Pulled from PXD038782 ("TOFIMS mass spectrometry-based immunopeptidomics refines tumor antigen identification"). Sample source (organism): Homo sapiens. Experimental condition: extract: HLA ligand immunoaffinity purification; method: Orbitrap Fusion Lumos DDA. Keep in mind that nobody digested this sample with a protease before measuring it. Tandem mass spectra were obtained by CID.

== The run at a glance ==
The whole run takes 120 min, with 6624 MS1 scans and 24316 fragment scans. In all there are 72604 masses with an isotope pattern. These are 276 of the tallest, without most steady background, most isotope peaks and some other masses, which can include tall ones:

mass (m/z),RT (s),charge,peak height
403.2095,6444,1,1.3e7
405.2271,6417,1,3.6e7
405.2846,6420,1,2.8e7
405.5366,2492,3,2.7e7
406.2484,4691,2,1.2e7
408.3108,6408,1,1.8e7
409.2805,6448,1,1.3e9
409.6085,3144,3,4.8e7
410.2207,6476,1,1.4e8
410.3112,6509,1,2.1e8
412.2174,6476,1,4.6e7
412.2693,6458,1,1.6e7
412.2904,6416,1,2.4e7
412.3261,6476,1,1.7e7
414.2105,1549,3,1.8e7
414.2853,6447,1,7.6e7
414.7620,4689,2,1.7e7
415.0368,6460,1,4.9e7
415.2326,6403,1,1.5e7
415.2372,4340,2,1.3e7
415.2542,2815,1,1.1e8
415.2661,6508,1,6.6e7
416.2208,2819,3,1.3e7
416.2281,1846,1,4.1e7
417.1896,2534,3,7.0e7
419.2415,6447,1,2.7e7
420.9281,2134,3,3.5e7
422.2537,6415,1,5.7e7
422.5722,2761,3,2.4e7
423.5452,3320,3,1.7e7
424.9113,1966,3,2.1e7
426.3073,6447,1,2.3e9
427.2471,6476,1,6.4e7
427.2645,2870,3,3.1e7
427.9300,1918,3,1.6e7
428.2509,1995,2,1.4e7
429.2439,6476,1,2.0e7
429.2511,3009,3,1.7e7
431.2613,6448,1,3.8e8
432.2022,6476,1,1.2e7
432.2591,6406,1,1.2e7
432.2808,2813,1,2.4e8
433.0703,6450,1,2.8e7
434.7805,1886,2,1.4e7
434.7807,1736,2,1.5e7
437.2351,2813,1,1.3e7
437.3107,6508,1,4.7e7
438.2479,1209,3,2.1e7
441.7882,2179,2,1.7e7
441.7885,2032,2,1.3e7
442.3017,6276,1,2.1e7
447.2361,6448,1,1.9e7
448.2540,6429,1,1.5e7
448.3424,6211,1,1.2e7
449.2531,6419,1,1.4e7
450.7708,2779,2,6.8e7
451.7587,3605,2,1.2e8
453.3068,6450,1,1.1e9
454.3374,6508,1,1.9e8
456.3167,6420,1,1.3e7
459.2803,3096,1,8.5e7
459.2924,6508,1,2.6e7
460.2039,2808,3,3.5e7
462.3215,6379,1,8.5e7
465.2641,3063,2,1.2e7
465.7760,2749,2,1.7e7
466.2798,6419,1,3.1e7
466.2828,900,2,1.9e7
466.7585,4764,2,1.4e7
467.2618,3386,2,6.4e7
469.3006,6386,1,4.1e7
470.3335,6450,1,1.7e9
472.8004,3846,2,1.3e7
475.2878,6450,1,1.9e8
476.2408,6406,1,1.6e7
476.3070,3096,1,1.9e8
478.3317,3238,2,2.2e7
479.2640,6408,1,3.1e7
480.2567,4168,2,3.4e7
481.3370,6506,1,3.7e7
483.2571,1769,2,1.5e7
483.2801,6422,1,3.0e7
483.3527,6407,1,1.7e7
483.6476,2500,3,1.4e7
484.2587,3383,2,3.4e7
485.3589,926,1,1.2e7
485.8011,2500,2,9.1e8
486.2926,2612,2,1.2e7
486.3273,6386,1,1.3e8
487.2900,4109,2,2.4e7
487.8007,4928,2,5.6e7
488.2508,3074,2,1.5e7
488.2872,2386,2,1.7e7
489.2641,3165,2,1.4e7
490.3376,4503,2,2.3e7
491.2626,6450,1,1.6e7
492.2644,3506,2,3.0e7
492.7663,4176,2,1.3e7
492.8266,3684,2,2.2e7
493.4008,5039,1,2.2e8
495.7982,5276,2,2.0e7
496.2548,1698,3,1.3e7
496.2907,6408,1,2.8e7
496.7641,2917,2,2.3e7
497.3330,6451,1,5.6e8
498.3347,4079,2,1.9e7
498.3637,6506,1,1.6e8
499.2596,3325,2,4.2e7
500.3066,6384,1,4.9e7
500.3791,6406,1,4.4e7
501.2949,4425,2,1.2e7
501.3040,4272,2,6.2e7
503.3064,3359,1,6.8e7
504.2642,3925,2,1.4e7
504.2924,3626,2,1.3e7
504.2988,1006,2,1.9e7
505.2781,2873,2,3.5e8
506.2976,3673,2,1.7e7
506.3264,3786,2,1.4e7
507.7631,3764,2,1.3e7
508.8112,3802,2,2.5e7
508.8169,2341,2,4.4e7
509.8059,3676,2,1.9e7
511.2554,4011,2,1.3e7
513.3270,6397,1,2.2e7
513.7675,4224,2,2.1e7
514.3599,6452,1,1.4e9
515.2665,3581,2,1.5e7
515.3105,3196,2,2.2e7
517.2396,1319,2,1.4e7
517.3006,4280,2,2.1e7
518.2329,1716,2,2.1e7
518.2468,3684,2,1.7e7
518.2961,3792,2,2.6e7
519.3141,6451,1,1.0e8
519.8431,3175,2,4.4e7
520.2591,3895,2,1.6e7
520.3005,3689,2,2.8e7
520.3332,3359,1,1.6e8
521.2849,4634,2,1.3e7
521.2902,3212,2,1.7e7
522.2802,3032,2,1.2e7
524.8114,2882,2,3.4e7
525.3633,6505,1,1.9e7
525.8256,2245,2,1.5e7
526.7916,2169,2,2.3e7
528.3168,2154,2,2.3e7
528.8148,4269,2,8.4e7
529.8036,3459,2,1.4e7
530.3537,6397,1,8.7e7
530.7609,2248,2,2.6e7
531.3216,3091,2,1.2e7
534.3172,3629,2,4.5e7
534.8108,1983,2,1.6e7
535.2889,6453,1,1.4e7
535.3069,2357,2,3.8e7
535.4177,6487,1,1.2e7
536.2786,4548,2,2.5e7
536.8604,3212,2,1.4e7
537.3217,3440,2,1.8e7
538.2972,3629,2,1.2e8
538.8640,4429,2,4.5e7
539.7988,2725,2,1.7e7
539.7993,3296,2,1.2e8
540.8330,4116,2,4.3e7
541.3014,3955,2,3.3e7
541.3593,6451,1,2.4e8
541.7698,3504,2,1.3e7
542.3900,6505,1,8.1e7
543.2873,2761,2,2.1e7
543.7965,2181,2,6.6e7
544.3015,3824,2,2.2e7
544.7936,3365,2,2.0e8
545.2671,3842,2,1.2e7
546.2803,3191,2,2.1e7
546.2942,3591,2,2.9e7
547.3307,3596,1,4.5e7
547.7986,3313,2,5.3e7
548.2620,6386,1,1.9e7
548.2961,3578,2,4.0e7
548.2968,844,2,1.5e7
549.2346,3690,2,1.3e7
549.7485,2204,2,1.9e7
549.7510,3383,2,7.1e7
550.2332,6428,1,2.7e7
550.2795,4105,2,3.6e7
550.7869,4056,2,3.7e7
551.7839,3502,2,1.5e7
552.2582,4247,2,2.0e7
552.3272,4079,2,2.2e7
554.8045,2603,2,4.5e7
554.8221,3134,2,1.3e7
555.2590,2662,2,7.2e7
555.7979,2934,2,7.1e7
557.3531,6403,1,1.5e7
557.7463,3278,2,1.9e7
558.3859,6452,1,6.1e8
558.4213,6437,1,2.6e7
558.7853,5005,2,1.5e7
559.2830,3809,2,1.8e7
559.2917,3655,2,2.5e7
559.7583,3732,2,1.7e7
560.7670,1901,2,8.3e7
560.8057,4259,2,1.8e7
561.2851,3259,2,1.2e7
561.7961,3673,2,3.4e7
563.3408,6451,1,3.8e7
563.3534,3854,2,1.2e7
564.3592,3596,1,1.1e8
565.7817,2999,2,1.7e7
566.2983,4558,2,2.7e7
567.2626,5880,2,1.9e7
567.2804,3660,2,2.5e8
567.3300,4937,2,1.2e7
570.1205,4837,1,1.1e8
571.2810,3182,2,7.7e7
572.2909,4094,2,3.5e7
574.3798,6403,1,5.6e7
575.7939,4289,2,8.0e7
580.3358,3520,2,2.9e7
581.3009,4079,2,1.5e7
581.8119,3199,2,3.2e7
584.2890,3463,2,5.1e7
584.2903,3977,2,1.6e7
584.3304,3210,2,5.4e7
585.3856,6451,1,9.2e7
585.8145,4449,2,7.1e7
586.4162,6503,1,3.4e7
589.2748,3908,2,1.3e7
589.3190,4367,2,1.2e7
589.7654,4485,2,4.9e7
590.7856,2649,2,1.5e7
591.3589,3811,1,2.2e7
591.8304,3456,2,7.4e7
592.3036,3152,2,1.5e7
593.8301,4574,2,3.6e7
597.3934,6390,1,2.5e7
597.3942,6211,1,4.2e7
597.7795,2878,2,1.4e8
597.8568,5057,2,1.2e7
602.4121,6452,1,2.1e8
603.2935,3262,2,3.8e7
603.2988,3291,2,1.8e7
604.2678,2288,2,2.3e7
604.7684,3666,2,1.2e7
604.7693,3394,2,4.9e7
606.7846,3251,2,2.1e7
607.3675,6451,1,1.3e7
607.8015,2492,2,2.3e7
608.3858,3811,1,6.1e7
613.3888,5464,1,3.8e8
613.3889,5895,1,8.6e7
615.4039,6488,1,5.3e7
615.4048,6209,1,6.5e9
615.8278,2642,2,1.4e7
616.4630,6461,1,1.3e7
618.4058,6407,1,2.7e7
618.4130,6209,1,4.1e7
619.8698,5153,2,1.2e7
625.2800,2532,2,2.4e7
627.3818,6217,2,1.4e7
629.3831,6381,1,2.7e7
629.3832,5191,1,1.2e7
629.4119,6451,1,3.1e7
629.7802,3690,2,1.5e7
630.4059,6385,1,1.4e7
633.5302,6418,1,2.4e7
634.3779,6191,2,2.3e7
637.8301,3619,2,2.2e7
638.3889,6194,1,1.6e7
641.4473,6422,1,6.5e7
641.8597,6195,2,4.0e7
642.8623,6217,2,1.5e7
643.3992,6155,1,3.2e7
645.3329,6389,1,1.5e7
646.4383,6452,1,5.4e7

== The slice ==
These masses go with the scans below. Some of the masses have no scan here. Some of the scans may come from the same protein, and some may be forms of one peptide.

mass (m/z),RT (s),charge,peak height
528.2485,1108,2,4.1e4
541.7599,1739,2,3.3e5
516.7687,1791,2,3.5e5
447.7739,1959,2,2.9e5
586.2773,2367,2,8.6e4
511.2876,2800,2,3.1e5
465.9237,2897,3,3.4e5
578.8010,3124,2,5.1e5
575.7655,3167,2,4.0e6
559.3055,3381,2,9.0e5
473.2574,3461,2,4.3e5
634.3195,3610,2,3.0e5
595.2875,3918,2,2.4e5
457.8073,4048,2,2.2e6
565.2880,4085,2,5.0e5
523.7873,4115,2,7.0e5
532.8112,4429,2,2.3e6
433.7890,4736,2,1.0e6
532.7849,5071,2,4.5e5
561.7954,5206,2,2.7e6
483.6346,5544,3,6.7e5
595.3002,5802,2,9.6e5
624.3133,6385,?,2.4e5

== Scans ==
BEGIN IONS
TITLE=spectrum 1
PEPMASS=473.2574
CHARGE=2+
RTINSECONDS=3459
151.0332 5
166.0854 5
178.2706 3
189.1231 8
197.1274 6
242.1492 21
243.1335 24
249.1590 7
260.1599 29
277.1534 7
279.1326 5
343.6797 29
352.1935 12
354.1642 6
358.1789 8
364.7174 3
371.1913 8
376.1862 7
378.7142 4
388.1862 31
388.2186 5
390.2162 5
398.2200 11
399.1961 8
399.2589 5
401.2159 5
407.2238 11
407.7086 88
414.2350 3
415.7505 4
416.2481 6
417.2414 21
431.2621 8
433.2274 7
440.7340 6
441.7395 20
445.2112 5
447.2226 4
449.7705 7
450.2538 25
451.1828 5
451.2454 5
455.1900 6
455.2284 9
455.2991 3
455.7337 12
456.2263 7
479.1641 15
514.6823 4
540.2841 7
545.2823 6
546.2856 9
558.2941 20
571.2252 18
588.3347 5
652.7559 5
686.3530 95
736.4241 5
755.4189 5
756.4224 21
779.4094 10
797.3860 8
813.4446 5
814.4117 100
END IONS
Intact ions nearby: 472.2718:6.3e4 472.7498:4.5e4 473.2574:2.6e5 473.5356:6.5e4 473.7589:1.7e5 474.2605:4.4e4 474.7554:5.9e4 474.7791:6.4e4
Peak annotations:
260.1599 → y2 +QI
388.2186 → y3 +Q
588.3347 → y5 +SL
358.1789 → b3 +M[+15.9949]PI
445.2112 → b4 +S
558.2941 → b5 +L
686.3530 → b6 +Q
814.4117 → b7 +Q
242.1492 → y2-H2O
243.1335 → y2-NH3
371.1913 → y3-NH3
540.2841 → b5-H2O
797.3860 → b7-NH3
Candidate sequences:
1. M[+15.9949]PISLQQI	almost certain, 99%

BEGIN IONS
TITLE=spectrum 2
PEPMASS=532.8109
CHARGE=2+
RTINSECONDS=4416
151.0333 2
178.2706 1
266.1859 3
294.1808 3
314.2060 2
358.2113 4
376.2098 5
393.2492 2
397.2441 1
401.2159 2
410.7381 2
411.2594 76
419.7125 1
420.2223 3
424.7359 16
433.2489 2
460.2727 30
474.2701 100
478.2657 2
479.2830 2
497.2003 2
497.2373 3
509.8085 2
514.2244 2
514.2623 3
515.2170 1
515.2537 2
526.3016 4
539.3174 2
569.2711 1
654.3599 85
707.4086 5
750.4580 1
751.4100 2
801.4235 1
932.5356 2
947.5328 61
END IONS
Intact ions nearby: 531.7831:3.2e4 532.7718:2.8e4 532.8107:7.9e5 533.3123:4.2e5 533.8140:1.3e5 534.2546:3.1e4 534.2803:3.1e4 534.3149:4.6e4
Peak annotations:
314.2060 → y3 +PVV
411.2594 → y4 +P
539.3174 → y5 +Q
707.4086 → y7 +PA
358.2113 → b3 +LPF
526.3016 → b5 +PA
654.3599 → b6 +Q
751.4100 → b7 +P
947.5328 → b9 +PV
393.2492 → y4-H2O
294.1808 → int(PPV)
Candidate sequences:
1. LPFPAQPPVV	almost certain, 99%

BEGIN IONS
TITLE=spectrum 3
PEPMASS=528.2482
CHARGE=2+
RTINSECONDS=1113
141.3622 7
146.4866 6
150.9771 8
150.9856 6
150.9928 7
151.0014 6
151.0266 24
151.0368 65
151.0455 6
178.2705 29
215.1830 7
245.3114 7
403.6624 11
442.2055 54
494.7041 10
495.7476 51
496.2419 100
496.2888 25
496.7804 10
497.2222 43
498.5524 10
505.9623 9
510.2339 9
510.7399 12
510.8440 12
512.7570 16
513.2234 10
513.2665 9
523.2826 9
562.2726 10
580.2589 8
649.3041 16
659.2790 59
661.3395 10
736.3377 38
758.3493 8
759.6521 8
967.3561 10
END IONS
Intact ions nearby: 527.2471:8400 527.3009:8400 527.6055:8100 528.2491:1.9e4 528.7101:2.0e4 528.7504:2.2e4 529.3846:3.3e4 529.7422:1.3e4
Peak annotations: -
Candidate sequences: unidentified

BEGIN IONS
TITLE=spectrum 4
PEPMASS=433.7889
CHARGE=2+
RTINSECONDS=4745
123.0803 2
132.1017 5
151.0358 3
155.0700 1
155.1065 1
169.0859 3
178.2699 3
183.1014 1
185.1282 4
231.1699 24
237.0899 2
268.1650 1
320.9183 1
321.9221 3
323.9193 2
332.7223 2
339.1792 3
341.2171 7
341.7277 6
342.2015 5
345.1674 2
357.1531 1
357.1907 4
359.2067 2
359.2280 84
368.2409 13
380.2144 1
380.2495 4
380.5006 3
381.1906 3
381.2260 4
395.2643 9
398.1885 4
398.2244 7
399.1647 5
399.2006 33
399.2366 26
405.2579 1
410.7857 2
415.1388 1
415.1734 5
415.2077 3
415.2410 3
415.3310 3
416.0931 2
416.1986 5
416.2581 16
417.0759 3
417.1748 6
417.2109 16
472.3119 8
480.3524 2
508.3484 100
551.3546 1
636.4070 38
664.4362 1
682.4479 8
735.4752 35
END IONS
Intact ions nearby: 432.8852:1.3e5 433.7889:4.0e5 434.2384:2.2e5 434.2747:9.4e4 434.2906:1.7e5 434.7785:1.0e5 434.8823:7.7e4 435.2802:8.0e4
Peak annotations:
132.1017 → y1 +I
231.1699 → y2 +V
359.2280 → y3 +Q
472.3119 → y4 +I
682.4479 → y6 +PL
185.1282 → b2 +LA
395.2643 → b4 +PL
508.3484 → b5 +I
636.4070 → b6 +Q
735.4752 → b7 +V
341.2171 → y3-H2O
342.2015 → y3-NH3
480.3524 → a5
551.3546 → int(PLIQV)
Candidate sequences:
1. LAPLIQVI	almost certain, 99%

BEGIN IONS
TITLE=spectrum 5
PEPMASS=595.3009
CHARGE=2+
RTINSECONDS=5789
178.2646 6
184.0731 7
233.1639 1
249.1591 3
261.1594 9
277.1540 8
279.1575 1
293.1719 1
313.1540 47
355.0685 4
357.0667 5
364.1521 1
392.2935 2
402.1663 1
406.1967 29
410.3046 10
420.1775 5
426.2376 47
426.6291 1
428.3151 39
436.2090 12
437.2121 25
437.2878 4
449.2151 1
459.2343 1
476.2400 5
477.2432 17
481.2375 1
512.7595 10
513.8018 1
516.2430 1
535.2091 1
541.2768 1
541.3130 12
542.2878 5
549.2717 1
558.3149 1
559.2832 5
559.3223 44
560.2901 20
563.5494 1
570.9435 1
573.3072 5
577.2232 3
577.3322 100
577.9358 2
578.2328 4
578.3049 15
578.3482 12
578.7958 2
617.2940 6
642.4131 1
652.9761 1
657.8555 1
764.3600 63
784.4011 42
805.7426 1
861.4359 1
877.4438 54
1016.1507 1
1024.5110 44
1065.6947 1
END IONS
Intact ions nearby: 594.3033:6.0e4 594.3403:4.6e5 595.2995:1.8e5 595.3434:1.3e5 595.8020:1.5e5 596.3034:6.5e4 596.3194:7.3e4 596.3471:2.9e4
Peak annotations:
313.1540 → y2 +FF
426.2376 → y3 +I
573.3072 → y4 +F
784.4011 → y6 +PN
277.1540 → b2 +IY
406.1967 → b3 +E
617.2940 → b5 +PN
764.3600 → b6 +F
877.4438 → b7 +I
1024.5110 → b8 +F
249.1591 → a2
233.1639 → int(FI-CO)
261.1594 → int(FI)
Candidate sequences:
1. IYEPNFIFF	almost certain, 99%

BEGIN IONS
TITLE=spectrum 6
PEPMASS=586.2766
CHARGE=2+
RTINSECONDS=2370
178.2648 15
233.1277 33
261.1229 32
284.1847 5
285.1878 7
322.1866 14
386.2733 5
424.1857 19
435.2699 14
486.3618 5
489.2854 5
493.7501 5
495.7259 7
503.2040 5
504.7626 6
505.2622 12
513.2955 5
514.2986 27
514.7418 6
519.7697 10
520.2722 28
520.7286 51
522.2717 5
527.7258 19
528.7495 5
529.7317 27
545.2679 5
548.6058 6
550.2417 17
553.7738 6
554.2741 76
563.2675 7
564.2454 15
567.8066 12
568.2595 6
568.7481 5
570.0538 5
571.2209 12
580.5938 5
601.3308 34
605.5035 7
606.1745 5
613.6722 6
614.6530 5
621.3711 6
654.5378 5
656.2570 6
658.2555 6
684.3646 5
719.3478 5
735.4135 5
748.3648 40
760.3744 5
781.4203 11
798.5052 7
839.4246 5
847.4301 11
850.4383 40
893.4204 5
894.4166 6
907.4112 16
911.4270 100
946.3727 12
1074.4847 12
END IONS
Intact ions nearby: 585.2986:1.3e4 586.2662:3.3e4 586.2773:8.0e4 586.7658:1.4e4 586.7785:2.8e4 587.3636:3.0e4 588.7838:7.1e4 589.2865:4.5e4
Peak annotations:
514.2986 → y4
601.3308 → y5 +S
748.3648 → y6 +M[+15.9949]
911.4270 → y7 +Y
1074.4847 → y8 +Y
261.1229 → b2 +PY
424.1857 → b3 +Y
571.2209 → b4 +M[+15.9949]
658.2555 → b5 +S
520.7286 → b8++ +PER
684.3646 → y6-CH4SO
847.4301 → y7-CH4SO
893.4204 → y7-H2O
528.7495 → y8-H2O++
233.1277 → a2
554.2741 → precursor-CH4SO++
894.4166 → y7-H2O 13C
Candidate sequences:
1. PYYM[+15.9949]SPERI	almost certain, 99%

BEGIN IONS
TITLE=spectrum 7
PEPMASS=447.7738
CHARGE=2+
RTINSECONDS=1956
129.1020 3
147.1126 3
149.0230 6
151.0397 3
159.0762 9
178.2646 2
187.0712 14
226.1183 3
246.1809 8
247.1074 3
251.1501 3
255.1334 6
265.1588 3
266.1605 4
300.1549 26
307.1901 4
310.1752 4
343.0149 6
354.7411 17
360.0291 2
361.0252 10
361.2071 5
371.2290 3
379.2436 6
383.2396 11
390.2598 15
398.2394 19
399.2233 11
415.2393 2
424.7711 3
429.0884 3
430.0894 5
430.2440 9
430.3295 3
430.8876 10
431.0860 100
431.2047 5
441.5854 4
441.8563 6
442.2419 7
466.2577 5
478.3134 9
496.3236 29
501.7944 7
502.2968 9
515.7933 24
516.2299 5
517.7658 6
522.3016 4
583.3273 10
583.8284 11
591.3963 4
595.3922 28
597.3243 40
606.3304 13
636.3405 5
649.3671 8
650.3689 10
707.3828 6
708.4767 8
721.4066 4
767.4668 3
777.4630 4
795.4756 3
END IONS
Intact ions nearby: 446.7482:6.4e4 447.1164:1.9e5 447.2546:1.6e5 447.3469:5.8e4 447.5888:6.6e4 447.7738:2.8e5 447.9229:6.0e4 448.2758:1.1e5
Peak annotations:
246.1809 → y2 +KV
383.2396 → y3 +H
496.3236 → y4 +L
595.3922 → y5 +V
708.4767 → y6 +L
354.7411 → y6++
390.2598 → y7++ +A
187.0712 → b2 +DA
300.1549 → b3 +L
399.2233 → b4 +V
649.3671 → b6 +LH
777.4630 → b7 +K
478.3134 → y4-H2O
159.0762 → a2
371.2290 → a4
379.2436 → int(LHK)
Candidate sequences:
1. DALVLHKV	almost certain, 99%

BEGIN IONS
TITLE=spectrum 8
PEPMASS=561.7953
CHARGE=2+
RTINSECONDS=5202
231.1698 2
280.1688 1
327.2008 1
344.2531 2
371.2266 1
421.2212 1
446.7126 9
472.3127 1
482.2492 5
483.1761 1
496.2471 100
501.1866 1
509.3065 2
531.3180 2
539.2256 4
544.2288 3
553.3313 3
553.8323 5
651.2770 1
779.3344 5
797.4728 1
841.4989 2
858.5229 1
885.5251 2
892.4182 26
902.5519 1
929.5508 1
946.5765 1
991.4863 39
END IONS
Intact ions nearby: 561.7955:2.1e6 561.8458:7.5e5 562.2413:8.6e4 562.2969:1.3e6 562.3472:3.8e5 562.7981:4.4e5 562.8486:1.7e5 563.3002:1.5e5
Peak annotations:
231.1698 → y2 +VI
344.2531 → y3 +L
472.3127 → y4 +Q
651.2770 → b5
779.3344 → b6 +Q
892.4182 → b7 +L
991.4863 → b8 +V
Candidate sequences:
1. DPFQYQLVI	almost certain, 99%

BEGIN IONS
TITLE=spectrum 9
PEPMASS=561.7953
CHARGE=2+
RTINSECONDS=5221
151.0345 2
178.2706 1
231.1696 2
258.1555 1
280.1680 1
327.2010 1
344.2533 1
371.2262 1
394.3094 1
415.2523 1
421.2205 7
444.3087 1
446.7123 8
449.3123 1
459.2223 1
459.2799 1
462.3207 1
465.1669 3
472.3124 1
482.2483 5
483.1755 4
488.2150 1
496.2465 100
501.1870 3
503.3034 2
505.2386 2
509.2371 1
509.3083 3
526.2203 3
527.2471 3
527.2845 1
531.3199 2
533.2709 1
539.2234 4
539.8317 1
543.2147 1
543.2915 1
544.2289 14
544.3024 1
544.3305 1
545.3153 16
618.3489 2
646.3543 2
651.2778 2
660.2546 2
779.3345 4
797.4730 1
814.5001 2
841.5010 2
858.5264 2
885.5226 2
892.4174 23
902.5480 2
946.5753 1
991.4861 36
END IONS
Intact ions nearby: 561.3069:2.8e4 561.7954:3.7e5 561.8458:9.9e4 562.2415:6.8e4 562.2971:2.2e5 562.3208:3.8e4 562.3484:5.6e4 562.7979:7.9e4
The same precursor as scan 8 and at about the same time. Shared peaks include scan 8's b5, b6, b7, b8, y2, y3 and y4.
Peak annotations:
231.1696 → y2 +VI
344.2533 → y3 +L
472.3124 → y4 +Q
488.2150 → b4
651.2778 → b5 +Y
779.3345 → b6 +Q
892.4174 → b7 +L
991.4861 → b8 +V
618.3489 → y5-NH3
533.2709 → int(QYQL)
Candidate sequences:
1. DPFQYQLVI	almost certain, 99%

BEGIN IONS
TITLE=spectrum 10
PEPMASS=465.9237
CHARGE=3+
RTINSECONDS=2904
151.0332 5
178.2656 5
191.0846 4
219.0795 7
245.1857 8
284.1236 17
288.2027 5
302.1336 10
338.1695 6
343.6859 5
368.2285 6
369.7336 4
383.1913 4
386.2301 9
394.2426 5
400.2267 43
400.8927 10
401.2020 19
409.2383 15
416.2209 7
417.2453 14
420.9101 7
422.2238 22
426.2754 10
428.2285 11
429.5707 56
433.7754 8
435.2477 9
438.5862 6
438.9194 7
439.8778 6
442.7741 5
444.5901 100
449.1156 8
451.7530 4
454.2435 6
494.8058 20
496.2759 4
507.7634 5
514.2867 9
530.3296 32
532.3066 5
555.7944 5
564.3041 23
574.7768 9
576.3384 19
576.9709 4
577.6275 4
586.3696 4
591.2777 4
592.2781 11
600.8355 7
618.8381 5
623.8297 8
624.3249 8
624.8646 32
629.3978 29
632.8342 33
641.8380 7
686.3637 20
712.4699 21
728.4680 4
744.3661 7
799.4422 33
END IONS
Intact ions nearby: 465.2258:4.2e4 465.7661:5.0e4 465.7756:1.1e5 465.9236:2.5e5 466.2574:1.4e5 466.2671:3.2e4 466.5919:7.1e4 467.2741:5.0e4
Peak annotations:
369.7336 → y6++
426.2754 → y7++ +I
494.8058 → y8++ +H
576.3384 → y9++ +Y
624.8646 → y10++ +P
507.7634 → b8++
564.3041 → b9++ +L
632.8342 → b10++ +H
555.7944 → b9-NH3++
623.8297 → b10-H2O++
624.3249 → b10-NH3++
444.5901 → precursor-CH4SO+++
Candidate sequences:
1. M[+15.9949]PYHIRSILHI	almost certain, 99%

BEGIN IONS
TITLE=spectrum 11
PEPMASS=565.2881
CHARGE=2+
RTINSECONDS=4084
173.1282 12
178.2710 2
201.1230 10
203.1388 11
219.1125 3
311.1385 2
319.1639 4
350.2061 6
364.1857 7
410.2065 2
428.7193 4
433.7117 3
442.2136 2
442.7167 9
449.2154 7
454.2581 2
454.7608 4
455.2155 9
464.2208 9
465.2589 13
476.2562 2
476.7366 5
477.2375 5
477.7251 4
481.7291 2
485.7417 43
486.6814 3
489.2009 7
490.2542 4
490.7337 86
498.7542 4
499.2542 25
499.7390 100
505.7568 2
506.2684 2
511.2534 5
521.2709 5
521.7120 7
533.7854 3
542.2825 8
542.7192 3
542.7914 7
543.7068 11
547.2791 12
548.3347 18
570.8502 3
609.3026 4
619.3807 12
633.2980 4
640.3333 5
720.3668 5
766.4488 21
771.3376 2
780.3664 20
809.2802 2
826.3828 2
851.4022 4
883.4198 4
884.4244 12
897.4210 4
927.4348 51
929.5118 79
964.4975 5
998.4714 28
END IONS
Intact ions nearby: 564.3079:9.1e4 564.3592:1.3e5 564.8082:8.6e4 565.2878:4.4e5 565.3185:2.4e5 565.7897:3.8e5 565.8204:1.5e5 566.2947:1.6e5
Peak annotations:
203.1388 → y2 +AL
350.2061 → y3 +F
633.2980 → b5
780.3664 → b6 +F
927.4348 → b7 +F
464.2208 → b7++
998.4714 → b8 +A
499.7390 → b8++
505.7568 → y8-H2O++
455.2155 → b7-H2O++
490.7337 → b8-H2O++
219.1125 → int(FA)
311.1385 → int(YF)
826.3828 → int(PRDYFF)
Candidate sequences:
1. TPRDYFFAL	highly likely, 95%

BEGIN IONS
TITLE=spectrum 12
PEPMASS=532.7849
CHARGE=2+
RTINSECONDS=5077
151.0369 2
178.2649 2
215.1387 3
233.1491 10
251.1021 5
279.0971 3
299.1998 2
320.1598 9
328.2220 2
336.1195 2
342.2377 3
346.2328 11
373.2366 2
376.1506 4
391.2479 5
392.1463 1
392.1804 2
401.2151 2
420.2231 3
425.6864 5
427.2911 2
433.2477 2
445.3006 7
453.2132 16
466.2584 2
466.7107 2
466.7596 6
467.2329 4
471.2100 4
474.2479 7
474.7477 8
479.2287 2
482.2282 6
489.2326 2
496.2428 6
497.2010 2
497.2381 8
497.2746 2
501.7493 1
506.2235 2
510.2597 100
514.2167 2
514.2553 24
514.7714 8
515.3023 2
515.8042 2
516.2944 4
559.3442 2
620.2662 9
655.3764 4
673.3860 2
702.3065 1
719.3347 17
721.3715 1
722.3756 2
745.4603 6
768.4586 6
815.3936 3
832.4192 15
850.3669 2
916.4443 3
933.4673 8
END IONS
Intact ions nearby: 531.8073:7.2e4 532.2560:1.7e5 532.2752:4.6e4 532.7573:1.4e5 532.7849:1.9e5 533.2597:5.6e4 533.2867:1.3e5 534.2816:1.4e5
Peak annotations:
233.1491 → y2 +TL
346.2328 → y3 +L
445.3006 → y4 +V
559.3442 → y5 +N
673.3860 → y6 +N
279.0971 → b2 +DY
392.1804 → b3 +L
506.2235 → b4 +N
620.2662 → b5 +N
719.3347 → b6 +V
832.4192 → b7 +L
933.4673 → b8 +T
215.1387 → y2-H2O
328.2220 → y3-H2O
427.2911 → y4-H2O
655.3764 → y6-H2O
768.4586 → y7-H2O
702.3065 → b6-NH3
815.3936 → b7-NH3
916.4443 → b8-NH3
251.1021 → a2
Candidate sequences:
1. DYLNNVLTL	almost certain, 99%

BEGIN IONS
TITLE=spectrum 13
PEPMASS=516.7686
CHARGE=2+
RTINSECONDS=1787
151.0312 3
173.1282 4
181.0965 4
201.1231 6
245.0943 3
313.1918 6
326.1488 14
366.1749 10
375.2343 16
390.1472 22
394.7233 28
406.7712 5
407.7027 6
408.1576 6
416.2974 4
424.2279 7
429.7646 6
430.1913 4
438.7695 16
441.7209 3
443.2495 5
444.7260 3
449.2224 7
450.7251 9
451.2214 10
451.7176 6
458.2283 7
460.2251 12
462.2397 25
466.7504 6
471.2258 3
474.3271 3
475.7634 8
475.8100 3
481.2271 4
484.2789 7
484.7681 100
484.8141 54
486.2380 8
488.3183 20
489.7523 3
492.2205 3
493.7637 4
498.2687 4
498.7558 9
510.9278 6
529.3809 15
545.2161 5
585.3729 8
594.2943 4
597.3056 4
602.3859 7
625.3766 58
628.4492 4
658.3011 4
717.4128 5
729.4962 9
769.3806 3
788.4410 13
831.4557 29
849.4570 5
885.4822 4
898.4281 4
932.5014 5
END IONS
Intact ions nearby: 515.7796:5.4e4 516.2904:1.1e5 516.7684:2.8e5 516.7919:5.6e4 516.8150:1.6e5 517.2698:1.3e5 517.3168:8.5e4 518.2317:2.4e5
Relative to scan 10, the neutral mass is about 363.23 Da lighter. Moved by the same mass, divided by the ion's charge: that scan's b10++ to 451.2214 (b7++ here), y8++ to 313.1918 (y5++ here), y9++ to 394.7233 (y6++ here), y10++ to 443.2495 (y7++ here).
Peak annotations:
375.2343 → y3 +RSI
488.3183 → y4 +I
625.3766 → y5 +H
313.1918 → y5++
788.4410 → y6 +Y
394.7233 → y6++
443.2495 → y7++ +P
245.0943 → b2 +M[+15.9949]P
408.1576 → b3 +Y
545.2161 → b4 +H
658.3011 → b5 +I
407.7027 → b6++ +R
451.2214 → b7++ +S
201.1231 → y2-H2O
181.0965 → b2-CH4SO
390.1472 → b3-H2O
484.7681 → precursor-CH4SO++
Candidate sequences:
1. M[+15.9949]PYHIRSI	almost certain, 99%
Probable co-eluting peptide: GVM[+15.9949]TVLIKR [z=2] - y3 416.2974, y4 529.3809, y5 628.4492, y6 729.4962

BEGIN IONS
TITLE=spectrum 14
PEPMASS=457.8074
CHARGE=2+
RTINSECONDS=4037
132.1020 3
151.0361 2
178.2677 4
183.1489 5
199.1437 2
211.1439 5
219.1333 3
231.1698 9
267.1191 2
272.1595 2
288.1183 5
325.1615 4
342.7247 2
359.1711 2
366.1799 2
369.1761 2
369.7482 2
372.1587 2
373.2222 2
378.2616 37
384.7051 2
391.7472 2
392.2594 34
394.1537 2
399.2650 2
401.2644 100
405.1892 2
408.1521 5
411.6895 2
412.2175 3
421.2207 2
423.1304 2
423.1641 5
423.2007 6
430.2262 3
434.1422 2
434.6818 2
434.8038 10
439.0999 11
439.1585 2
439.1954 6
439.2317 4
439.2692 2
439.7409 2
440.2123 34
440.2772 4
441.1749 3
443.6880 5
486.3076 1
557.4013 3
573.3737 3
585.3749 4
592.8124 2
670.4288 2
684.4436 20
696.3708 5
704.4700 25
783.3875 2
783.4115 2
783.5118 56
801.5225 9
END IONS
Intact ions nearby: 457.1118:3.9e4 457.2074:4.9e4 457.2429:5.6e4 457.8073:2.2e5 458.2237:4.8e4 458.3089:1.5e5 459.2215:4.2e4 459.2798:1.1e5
Peak annotations:
132.1020 → y1 +I
231.1698 → y2 +V
557.4013 → y5 +KVV
704.4700 → y6 +F
801.5225 → y7 +P
401.2644 → y7++
211.1439 → b2 +LP
486.3076 → b4 +FK
585.3749 → b5 +V
684.4436 → b6 +V
342.7247 → b6++
783.5118 → b7 +V
392.2594 → b7++
183.1489 → a2
199.1437 → int(VV)
373.2222 → int(PFK)
670.4288 → int(PFKVVV)
Candidate sequences:
1. LPFKVVVI	almost certain, 99%

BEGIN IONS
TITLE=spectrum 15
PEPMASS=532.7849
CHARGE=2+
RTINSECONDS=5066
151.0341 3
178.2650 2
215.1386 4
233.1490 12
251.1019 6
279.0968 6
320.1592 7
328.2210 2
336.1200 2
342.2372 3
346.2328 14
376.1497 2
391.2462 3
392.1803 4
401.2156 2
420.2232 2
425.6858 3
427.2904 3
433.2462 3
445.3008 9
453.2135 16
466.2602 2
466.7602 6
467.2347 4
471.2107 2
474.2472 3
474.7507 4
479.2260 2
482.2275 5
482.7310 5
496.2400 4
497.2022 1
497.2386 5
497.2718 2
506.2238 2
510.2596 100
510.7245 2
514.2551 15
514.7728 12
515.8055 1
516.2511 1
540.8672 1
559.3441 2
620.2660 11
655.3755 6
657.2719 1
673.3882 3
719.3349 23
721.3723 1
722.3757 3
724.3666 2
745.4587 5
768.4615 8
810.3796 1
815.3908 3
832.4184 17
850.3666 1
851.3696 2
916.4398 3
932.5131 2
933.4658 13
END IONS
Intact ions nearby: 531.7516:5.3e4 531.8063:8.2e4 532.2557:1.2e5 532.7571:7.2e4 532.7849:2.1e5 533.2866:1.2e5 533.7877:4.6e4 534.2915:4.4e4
The same precursor as scan 12 and at about the same time. The peaks in common include that scan's b6, b7, b8, y2, y3, y4, y5 and y6.
Peak annotations:
233.1490 → y2 +TL
346.2328 → y3 +L
445.3008 → y4 +V
559.3441 → y5 +N
673.3882 → y6 +N
279.0968 → b2 +DY
392.1803 → b3 +L
506.2238 → b4 +N
620.2660 → b5 +N
719.3349 → b6 +V
832.4184 → b7 +L
933.4658 → b8 +T
215.1386 → y2-H2O
328.2210 → y3-H2O
427.2904 → y4-H2O
655.3755 → y6-H2O
768.4615 → y7-H2O
932.5131 → y8-NH3
815.3908 → b7-NH3
916.4398 → b8-NH3
251.1019 → a2
Candidate sequences:
1. DYLNNVLTL	almost certain, 99%

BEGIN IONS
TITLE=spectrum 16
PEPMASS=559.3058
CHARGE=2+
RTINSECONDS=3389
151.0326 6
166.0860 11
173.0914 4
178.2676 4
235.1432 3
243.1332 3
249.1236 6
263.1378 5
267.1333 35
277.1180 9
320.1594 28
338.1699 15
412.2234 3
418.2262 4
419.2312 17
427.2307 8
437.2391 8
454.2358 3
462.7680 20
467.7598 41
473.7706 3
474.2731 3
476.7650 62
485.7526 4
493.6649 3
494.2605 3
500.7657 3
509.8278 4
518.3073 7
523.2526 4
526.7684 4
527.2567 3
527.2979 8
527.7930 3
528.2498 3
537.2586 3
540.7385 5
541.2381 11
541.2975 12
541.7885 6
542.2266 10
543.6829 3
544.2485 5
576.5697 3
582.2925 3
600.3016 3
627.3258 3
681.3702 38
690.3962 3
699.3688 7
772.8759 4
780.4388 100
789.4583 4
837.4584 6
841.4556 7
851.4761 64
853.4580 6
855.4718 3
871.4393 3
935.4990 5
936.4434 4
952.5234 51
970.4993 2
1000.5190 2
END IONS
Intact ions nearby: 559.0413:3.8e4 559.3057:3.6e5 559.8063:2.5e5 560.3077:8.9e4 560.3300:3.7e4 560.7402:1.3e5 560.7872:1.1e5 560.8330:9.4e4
Peak annotations:
166.0860 → y1 +F
267.1333 → y2 +T
338.1699 → y3 +A
437.2391 → y4 +V
600.3016 → y5 +Y
699.3688 → y6 +V
855.4718 → y7 +R
263.1378 → b2 +VY
518.3073 → b4 +RV
681.3702 → b5 +Y
780.4388 → b6 +V
851.4761 → b7 +A
952.5234 → b8 +T
476.7650 → b8++
249.1236 → y2-H2O
320.1594 → y3-H2O
419.2312 → y4-H2O
582.2925 → y5-H2O
837.4584 → y7-H2O
1000.5190 → y8-H2O
500.7657 → y8-H2O++
935.4990 → b8-NH3
467.7598 → b8-H2O++
235.1432 → a2
173.0914 → int(AT)
Candidate sequences:
1. VYRVYVATF	almost certain, 99%

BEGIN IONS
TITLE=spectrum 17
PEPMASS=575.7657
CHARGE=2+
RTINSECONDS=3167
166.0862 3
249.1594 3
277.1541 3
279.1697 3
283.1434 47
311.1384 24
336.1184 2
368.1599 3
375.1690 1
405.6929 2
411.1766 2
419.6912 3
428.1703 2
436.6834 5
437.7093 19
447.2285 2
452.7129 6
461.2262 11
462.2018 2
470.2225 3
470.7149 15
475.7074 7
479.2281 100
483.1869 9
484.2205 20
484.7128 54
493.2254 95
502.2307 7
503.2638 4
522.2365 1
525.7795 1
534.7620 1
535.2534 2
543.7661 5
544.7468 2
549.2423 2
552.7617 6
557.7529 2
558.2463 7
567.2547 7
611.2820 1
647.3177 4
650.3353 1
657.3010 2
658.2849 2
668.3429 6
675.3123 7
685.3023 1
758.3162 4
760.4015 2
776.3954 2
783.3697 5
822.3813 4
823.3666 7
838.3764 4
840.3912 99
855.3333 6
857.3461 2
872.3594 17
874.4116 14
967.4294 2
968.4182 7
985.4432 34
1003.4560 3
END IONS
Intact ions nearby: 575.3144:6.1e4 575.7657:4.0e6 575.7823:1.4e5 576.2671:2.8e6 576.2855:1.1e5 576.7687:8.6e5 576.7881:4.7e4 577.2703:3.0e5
Peak annotations:
166.0862 → y1 +F
279.1697 → y2 +L
668.3429 → y5 +KM[+15.9949]N
783.3697 → y6 +D
840.3912 → y7 +G
1003.4560 → y8 +Y
502.2307 → y8++
311.1384 → b2 +FY
368.1599 → b3 +G
483.1869 → b4 +D
611.2820 → b5 +K
758.3162 → b6 +M[+15.9949]
872.3594 → b7 +N
436.6834 → b7++
985.4432 → b8 +L
493.2254 → b8++
522.2365 → y4-H2O
776.3954 → y7-CH4SO
822.3813 → y7-H2O
823.3666 → y7-NH3
855.3333 → b7-NH3
428.1703 → b7-NH3++
967.4294 → b8-H2O
968.4182 → b8-NH3
484.2205 → b8-H2O++
484.7128 → b8-NH3++
283.1434 → a2
543.7661 → precursor-CH4SO++
567.2547 → precursor-NH3++
336.1184 → int(YGD)
375.1690 → int(M[+15.9949]NL)
503.2638 → int(KM[+15.9949]NL)
Candidate sequences:
1. FYGDKM[+15.9949]NLF	almost certain, 99%

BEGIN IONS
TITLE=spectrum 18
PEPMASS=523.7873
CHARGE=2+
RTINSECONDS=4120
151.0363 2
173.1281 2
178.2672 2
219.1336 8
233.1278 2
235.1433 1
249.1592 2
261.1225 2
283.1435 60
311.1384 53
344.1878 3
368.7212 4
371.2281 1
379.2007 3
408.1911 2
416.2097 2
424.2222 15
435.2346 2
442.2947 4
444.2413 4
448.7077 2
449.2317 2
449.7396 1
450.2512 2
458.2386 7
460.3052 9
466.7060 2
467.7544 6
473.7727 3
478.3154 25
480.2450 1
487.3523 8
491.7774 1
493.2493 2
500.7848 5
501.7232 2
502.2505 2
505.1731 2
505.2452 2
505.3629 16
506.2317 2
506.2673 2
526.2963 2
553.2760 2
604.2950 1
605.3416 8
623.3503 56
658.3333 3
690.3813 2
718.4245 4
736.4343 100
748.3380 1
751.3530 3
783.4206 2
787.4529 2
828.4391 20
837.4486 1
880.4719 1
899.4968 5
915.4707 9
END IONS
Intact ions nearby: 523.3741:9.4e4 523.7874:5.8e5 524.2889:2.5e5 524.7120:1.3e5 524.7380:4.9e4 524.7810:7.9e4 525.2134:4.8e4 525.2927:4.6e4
Peak annotations:
219.1336 → y2 +SI
526.2963 → y5 +HGL
623.3503 → y6 +P
736.4343 → y7 +L
368.7212 → y7++
899.4968 → y8 +Y
450.2512 → y8++
311.1384 → b2 +FY
424.2222 → b3 +L
658.3333 → b5 +PH
828.4391 → b7 +GL
915.4707 → b8 +S
458.2386 → b8++
371.2281 → y4-H2O
605.3416 → y6-H2O
718.4245 → y7-H2O
449.2317 → b8-H2O++
283.1435 → a2
Candidate sequences:
1. FYLPHGLSI	almost certain, 99%

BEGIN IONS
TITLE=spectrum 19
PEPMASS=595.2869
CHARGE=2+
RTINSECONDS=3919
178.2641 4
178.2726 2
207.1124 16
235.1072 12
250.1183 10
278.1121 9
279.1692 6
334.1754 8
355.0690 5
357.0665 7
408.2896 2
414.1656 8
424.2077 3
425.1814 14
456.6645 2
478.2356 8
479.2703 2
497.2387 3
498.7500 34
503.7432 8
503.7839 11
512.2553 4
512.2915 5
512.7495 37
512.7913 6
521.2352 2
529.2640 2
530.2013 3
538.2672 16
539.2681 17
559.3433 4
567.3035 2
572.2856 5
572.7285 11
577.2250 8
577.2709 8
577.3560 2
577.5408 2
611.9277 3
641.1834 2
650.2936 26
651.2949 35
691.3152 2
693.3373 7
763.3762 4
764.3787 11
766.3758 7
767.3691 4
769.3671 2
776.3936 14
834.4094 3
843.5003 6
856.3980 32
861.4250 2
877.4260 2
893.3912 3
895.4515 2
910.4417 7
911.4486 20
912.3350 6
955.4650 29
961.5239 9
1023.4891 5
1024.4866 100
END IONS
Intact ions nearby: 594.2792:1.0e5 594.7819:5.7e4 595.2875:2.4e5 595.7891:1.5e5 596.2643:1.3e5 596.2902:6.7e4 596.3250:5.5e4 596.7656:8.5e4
Peak annotations:
279.1692 → y2 +LF
693.3373 → y5 +NHY
856.3980 → y6 +Y
955.4650 → y7 +V
478.2356 → y7++
235.1072 → b2 +SF
334.1754 → b3 +V
497.2387 → b4 +Y
1024.4866 → b8
512.7495 → b8++
893.3912 → b7-H2O
503.7432 → b8-H2O++
207.1124 → a2
250.1183 → int(YN-CO)
278.1121 → int(YN)
Candidate sequences:
1. SFVYNHYLF	almost certain, 99%

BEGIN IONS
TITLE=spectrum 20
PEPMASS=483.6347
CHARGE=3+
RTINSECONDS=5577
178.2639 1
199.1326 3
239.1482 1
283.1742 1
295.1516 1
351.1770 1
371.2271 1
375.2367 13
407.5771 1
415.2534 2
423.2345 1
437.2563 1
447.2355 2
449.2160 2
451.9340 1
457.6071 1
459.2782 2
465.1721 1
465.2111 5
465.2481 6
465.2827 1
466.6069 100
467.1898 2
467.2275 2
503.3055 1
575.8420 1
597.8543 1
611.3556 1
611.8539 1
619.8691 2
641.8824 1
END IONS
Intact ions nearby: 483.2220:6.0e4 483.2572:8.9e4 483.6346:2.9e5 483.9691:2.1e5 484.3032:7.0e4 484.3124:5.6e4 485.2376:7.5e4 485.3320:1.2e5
Peak annotations: -
Candidate sequences: none found

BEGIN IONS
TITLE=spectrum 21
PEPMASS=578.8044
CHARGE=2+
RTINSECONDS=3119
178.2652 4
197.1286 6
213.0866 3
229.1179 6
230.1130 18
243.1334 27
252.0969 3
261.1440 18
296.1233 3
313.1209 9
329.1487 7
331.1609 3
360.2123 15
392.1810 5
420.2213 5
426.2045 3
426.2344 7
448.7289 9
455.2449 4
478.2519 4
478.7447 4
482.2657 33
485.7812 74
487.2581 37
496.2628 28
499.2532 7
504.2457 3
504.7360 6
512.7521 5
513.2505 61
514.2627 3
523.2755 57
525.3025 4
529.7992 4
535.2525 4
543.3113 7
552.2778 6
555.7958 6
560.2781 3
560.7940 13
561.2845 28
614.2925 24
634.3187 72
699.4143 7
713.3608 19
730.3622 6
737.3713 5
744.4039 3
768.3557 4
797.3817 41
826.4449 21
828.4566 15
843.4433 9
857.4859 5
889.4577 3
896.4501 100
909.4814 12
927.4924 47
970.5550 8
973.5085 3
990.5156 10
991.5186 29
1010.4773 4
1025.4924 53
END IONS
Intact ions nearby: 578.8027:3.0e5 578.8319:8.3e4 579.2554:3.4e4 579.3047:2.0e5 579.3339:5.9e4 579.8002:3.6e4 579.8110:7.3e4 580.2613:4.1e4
Peak annotations:
329.1487 → y2 +YF
614.2925 → y4 +RE
713.3608 → y5 +V
826.4449 → y6 +L
927.4924 → y7 +T
230.1130 → b2 +TQ
331.1609 → b3 +T
543.3113 → b5 +LV
699.4143 → b6 +R
828.4566 → b7 +E
991.5186 → b8 +Y
496.2628 → b8++
909.4814 → y7-H2O
455.2449 → y7-H2O++
213.0866 → b2-NH3
426.2344 → b4-H2O
525.3025 → b5-H2O
973.5085 → b8-H2O
487.2581 → b8-H2O++
Candidate sequences:
1. TQTLVREYF	almost certain, 99%
Probable co-eluting peptide: KYQDVYVEL [z=2] - y2 261.1440, y3 360.2123, b3 420.2213, y4 523.2755, b4 535.2525, b5 634.3187, y6 737.3713, b6 797.3817, b7 896.4501, b8 1025.4924

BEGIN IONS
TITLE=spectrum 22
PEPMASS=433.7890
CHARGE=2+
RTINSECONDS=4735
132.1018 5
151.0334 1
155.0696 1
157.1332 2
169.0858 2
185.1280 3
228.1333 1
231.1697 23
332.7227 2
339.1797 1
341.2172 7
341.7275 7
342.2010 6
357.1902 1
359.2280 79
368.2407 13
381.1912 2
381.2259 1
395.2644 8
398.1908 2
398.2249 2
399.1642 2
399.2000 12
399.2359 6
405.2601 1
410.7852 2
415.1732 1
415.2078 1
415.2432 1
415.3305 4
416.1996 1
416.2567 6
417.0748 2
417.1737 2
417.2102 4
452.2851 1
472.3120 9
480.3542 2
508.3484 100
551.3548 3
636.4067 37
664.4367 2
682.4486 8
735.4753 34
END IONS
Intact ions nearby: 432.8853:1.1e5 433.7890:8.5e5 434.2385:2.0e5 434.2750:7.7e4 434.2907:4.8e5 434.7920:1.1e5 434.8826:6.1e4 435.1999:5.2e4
The same precursor as scan 4 and at about the same time. Shared peaks include scan 4's b5, b6, b7, y1, y2, y3, y4 and y6.
Peak annotations:
132.1018 → y1 +I
231.1697 → y2 +V
359.2280 → y3 +Q
472.3120 → y4 +I
682.4486 → y6 +PL
185.1280 → b2 +LA
395.2644 → b4 +PL
508.3484 → b5 +I
636.4067 → b6 +Q
735.4753 → b7 +V
341.2172 → y3-H2O
342.2010 → y3-NH3
157.1332 → a2
480.3542 → a5
228.1333 → int(QV)
452.2851 → int(PLIQ)
551.3548 → int(PLIQV)
Candidate sequences:
1. LAPLIQVI	almost certain, 99%

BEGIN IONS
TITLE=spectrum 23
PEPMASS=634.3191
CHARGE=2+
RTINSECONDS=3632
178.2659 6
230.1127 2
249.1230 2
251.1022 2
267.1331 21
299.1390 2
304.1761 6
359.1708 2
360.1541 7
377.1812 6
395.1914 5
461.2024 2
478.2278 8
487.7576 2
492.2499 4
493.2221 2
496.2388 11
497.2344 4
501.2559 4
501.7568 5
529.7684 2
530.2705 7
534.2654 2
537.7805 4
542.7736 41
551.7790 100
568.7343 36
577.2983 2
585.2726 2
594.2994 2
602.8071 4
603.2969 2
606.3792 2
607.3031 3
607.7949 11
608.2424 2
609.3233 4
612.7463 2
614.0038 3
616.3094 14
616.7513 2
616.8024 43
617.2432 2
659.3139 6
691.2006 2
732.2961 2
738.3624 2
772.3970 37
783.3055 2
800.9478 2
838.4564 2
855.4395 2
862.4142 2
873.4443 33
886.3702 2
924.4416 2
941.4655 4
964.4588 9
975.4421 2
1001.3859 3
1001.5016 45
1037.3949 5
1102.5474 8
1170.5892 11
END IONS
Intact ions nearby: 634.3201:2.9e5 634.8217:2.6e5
Peak annotations:
267.1331 → y2 +TF
395.1914 → y3 +Q
496.2388 → y4 +T
609.3233 → y5 +L
738.3624 → y6 +E
964.4588 → y8 +PE
304.1761 → b2 +RF
530.2705 → b4 +PE
659.3139 → b5 +E
772.3970 → b6 +L
873.4443 → b7 +T
1001.5016 → b8 +Q
501.2559 → b8++
1102.5474 → b9 +T
551.7790 → b9++
249.1230 → y2-H2O
377.1812 → y3-H2O
478.2278 → y4-H2O
855.4395 → b7-H2O
492.2499 → b8-H2O++
542.7736 → b9-H2O++
230.1127 → int(TQ)
501.7568 → b8++ 13C
Candidate sequences:
1. RFPEELTQTF	almost certain, 99%

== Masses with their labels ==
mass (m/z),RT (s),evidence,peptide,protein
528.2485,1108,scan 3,not assigned,-
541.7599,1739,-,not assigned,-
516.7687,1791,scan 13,M[+15.9949]PYHIRSI,PDGFRB
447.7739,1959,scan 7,DALVLHKV,PBRM1
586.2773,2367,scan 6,PYYM[+15.9949]SPERI,NEK6 (or a close relative)
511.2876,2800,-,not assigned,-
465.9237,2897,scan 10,M[+15.9949]PYHIRSILHI,PDGFRB
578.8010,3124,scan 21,TQTLVREYF,EEF1G
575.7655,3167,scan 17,FYGDKM[+15.9949]NLF,NEK6
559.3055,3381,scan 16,VYRVYVATF,ENTPD4
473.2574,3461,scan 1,M[+15.9949]PISLQQI,PBRM1
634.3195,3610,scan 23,RFPEELTQTF,EEF1G
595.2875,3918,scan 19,SFVYNHYLF,ENTPD4 (or a close relative)
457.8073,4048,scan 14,LPFKVVVI,PDGFRB
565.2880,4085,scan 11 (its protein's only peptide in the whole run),TPRDYFFAL,PYGB (rests on one peptide)
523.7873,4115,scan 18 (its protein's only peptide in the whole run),FYLPHGLSI,PAM (rests on one peptide)
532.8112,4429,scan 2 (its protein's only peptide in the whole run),LPFPAQPPVV,RBM26 (rests on one peptide)
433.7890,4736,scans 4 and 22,LAPLIQVI,HIP1R (or a close relative)
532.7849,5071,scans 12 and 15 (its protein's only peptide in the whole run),DYLNNVLTL,TSPAN12 (rests on one peptide)
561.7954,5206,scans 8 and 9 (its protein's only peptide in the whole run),DPFQYQLVI,CYP7B1 (rests on one peptide)
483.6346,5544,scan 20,not assigned,-
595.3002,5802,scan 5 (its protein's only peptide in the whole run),IYEPNFIFF,SF3B2 (rests on one peptide)
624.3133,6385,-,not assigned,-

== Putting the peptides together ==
- Scans 1 and 7: 2 peptides of Protein polybromo-1 (PBRM1, Q86U86). These scans cover residues 426-433 and 748-755 of its 1689 residues.
- Scans 6 and 17: 2 peptides of Serine/threonine-protein kinase Nek6 (NEK6, Q9HC98). These scans cover residues 211-219 and 247-255 of its 313 residues. 1 of the peptides could also come from a close relative.
- Scans 10, 13 and 14: 3 peptides of Platelet-derived growth factor receptor beta (PDGFRB, P09619). These scans cover residues 268-278 and 528-535 of its 1106 residues.
- Scans 16 and 19: 2 peptides of Ectonucleoside triphosphate diphosphohydrolase 4 (ENTPD4, Q9Y227). These scans cover residues 317-325 and 559-567 of its 616 residues. 1 of the peptides could also come from a close relative.
- Scans 21 and 23: 2 peptides of Elongation factor 1-gamma (EEF1G, P26641). These scans cover residues 327-336 and 409-417 of its 437 residues.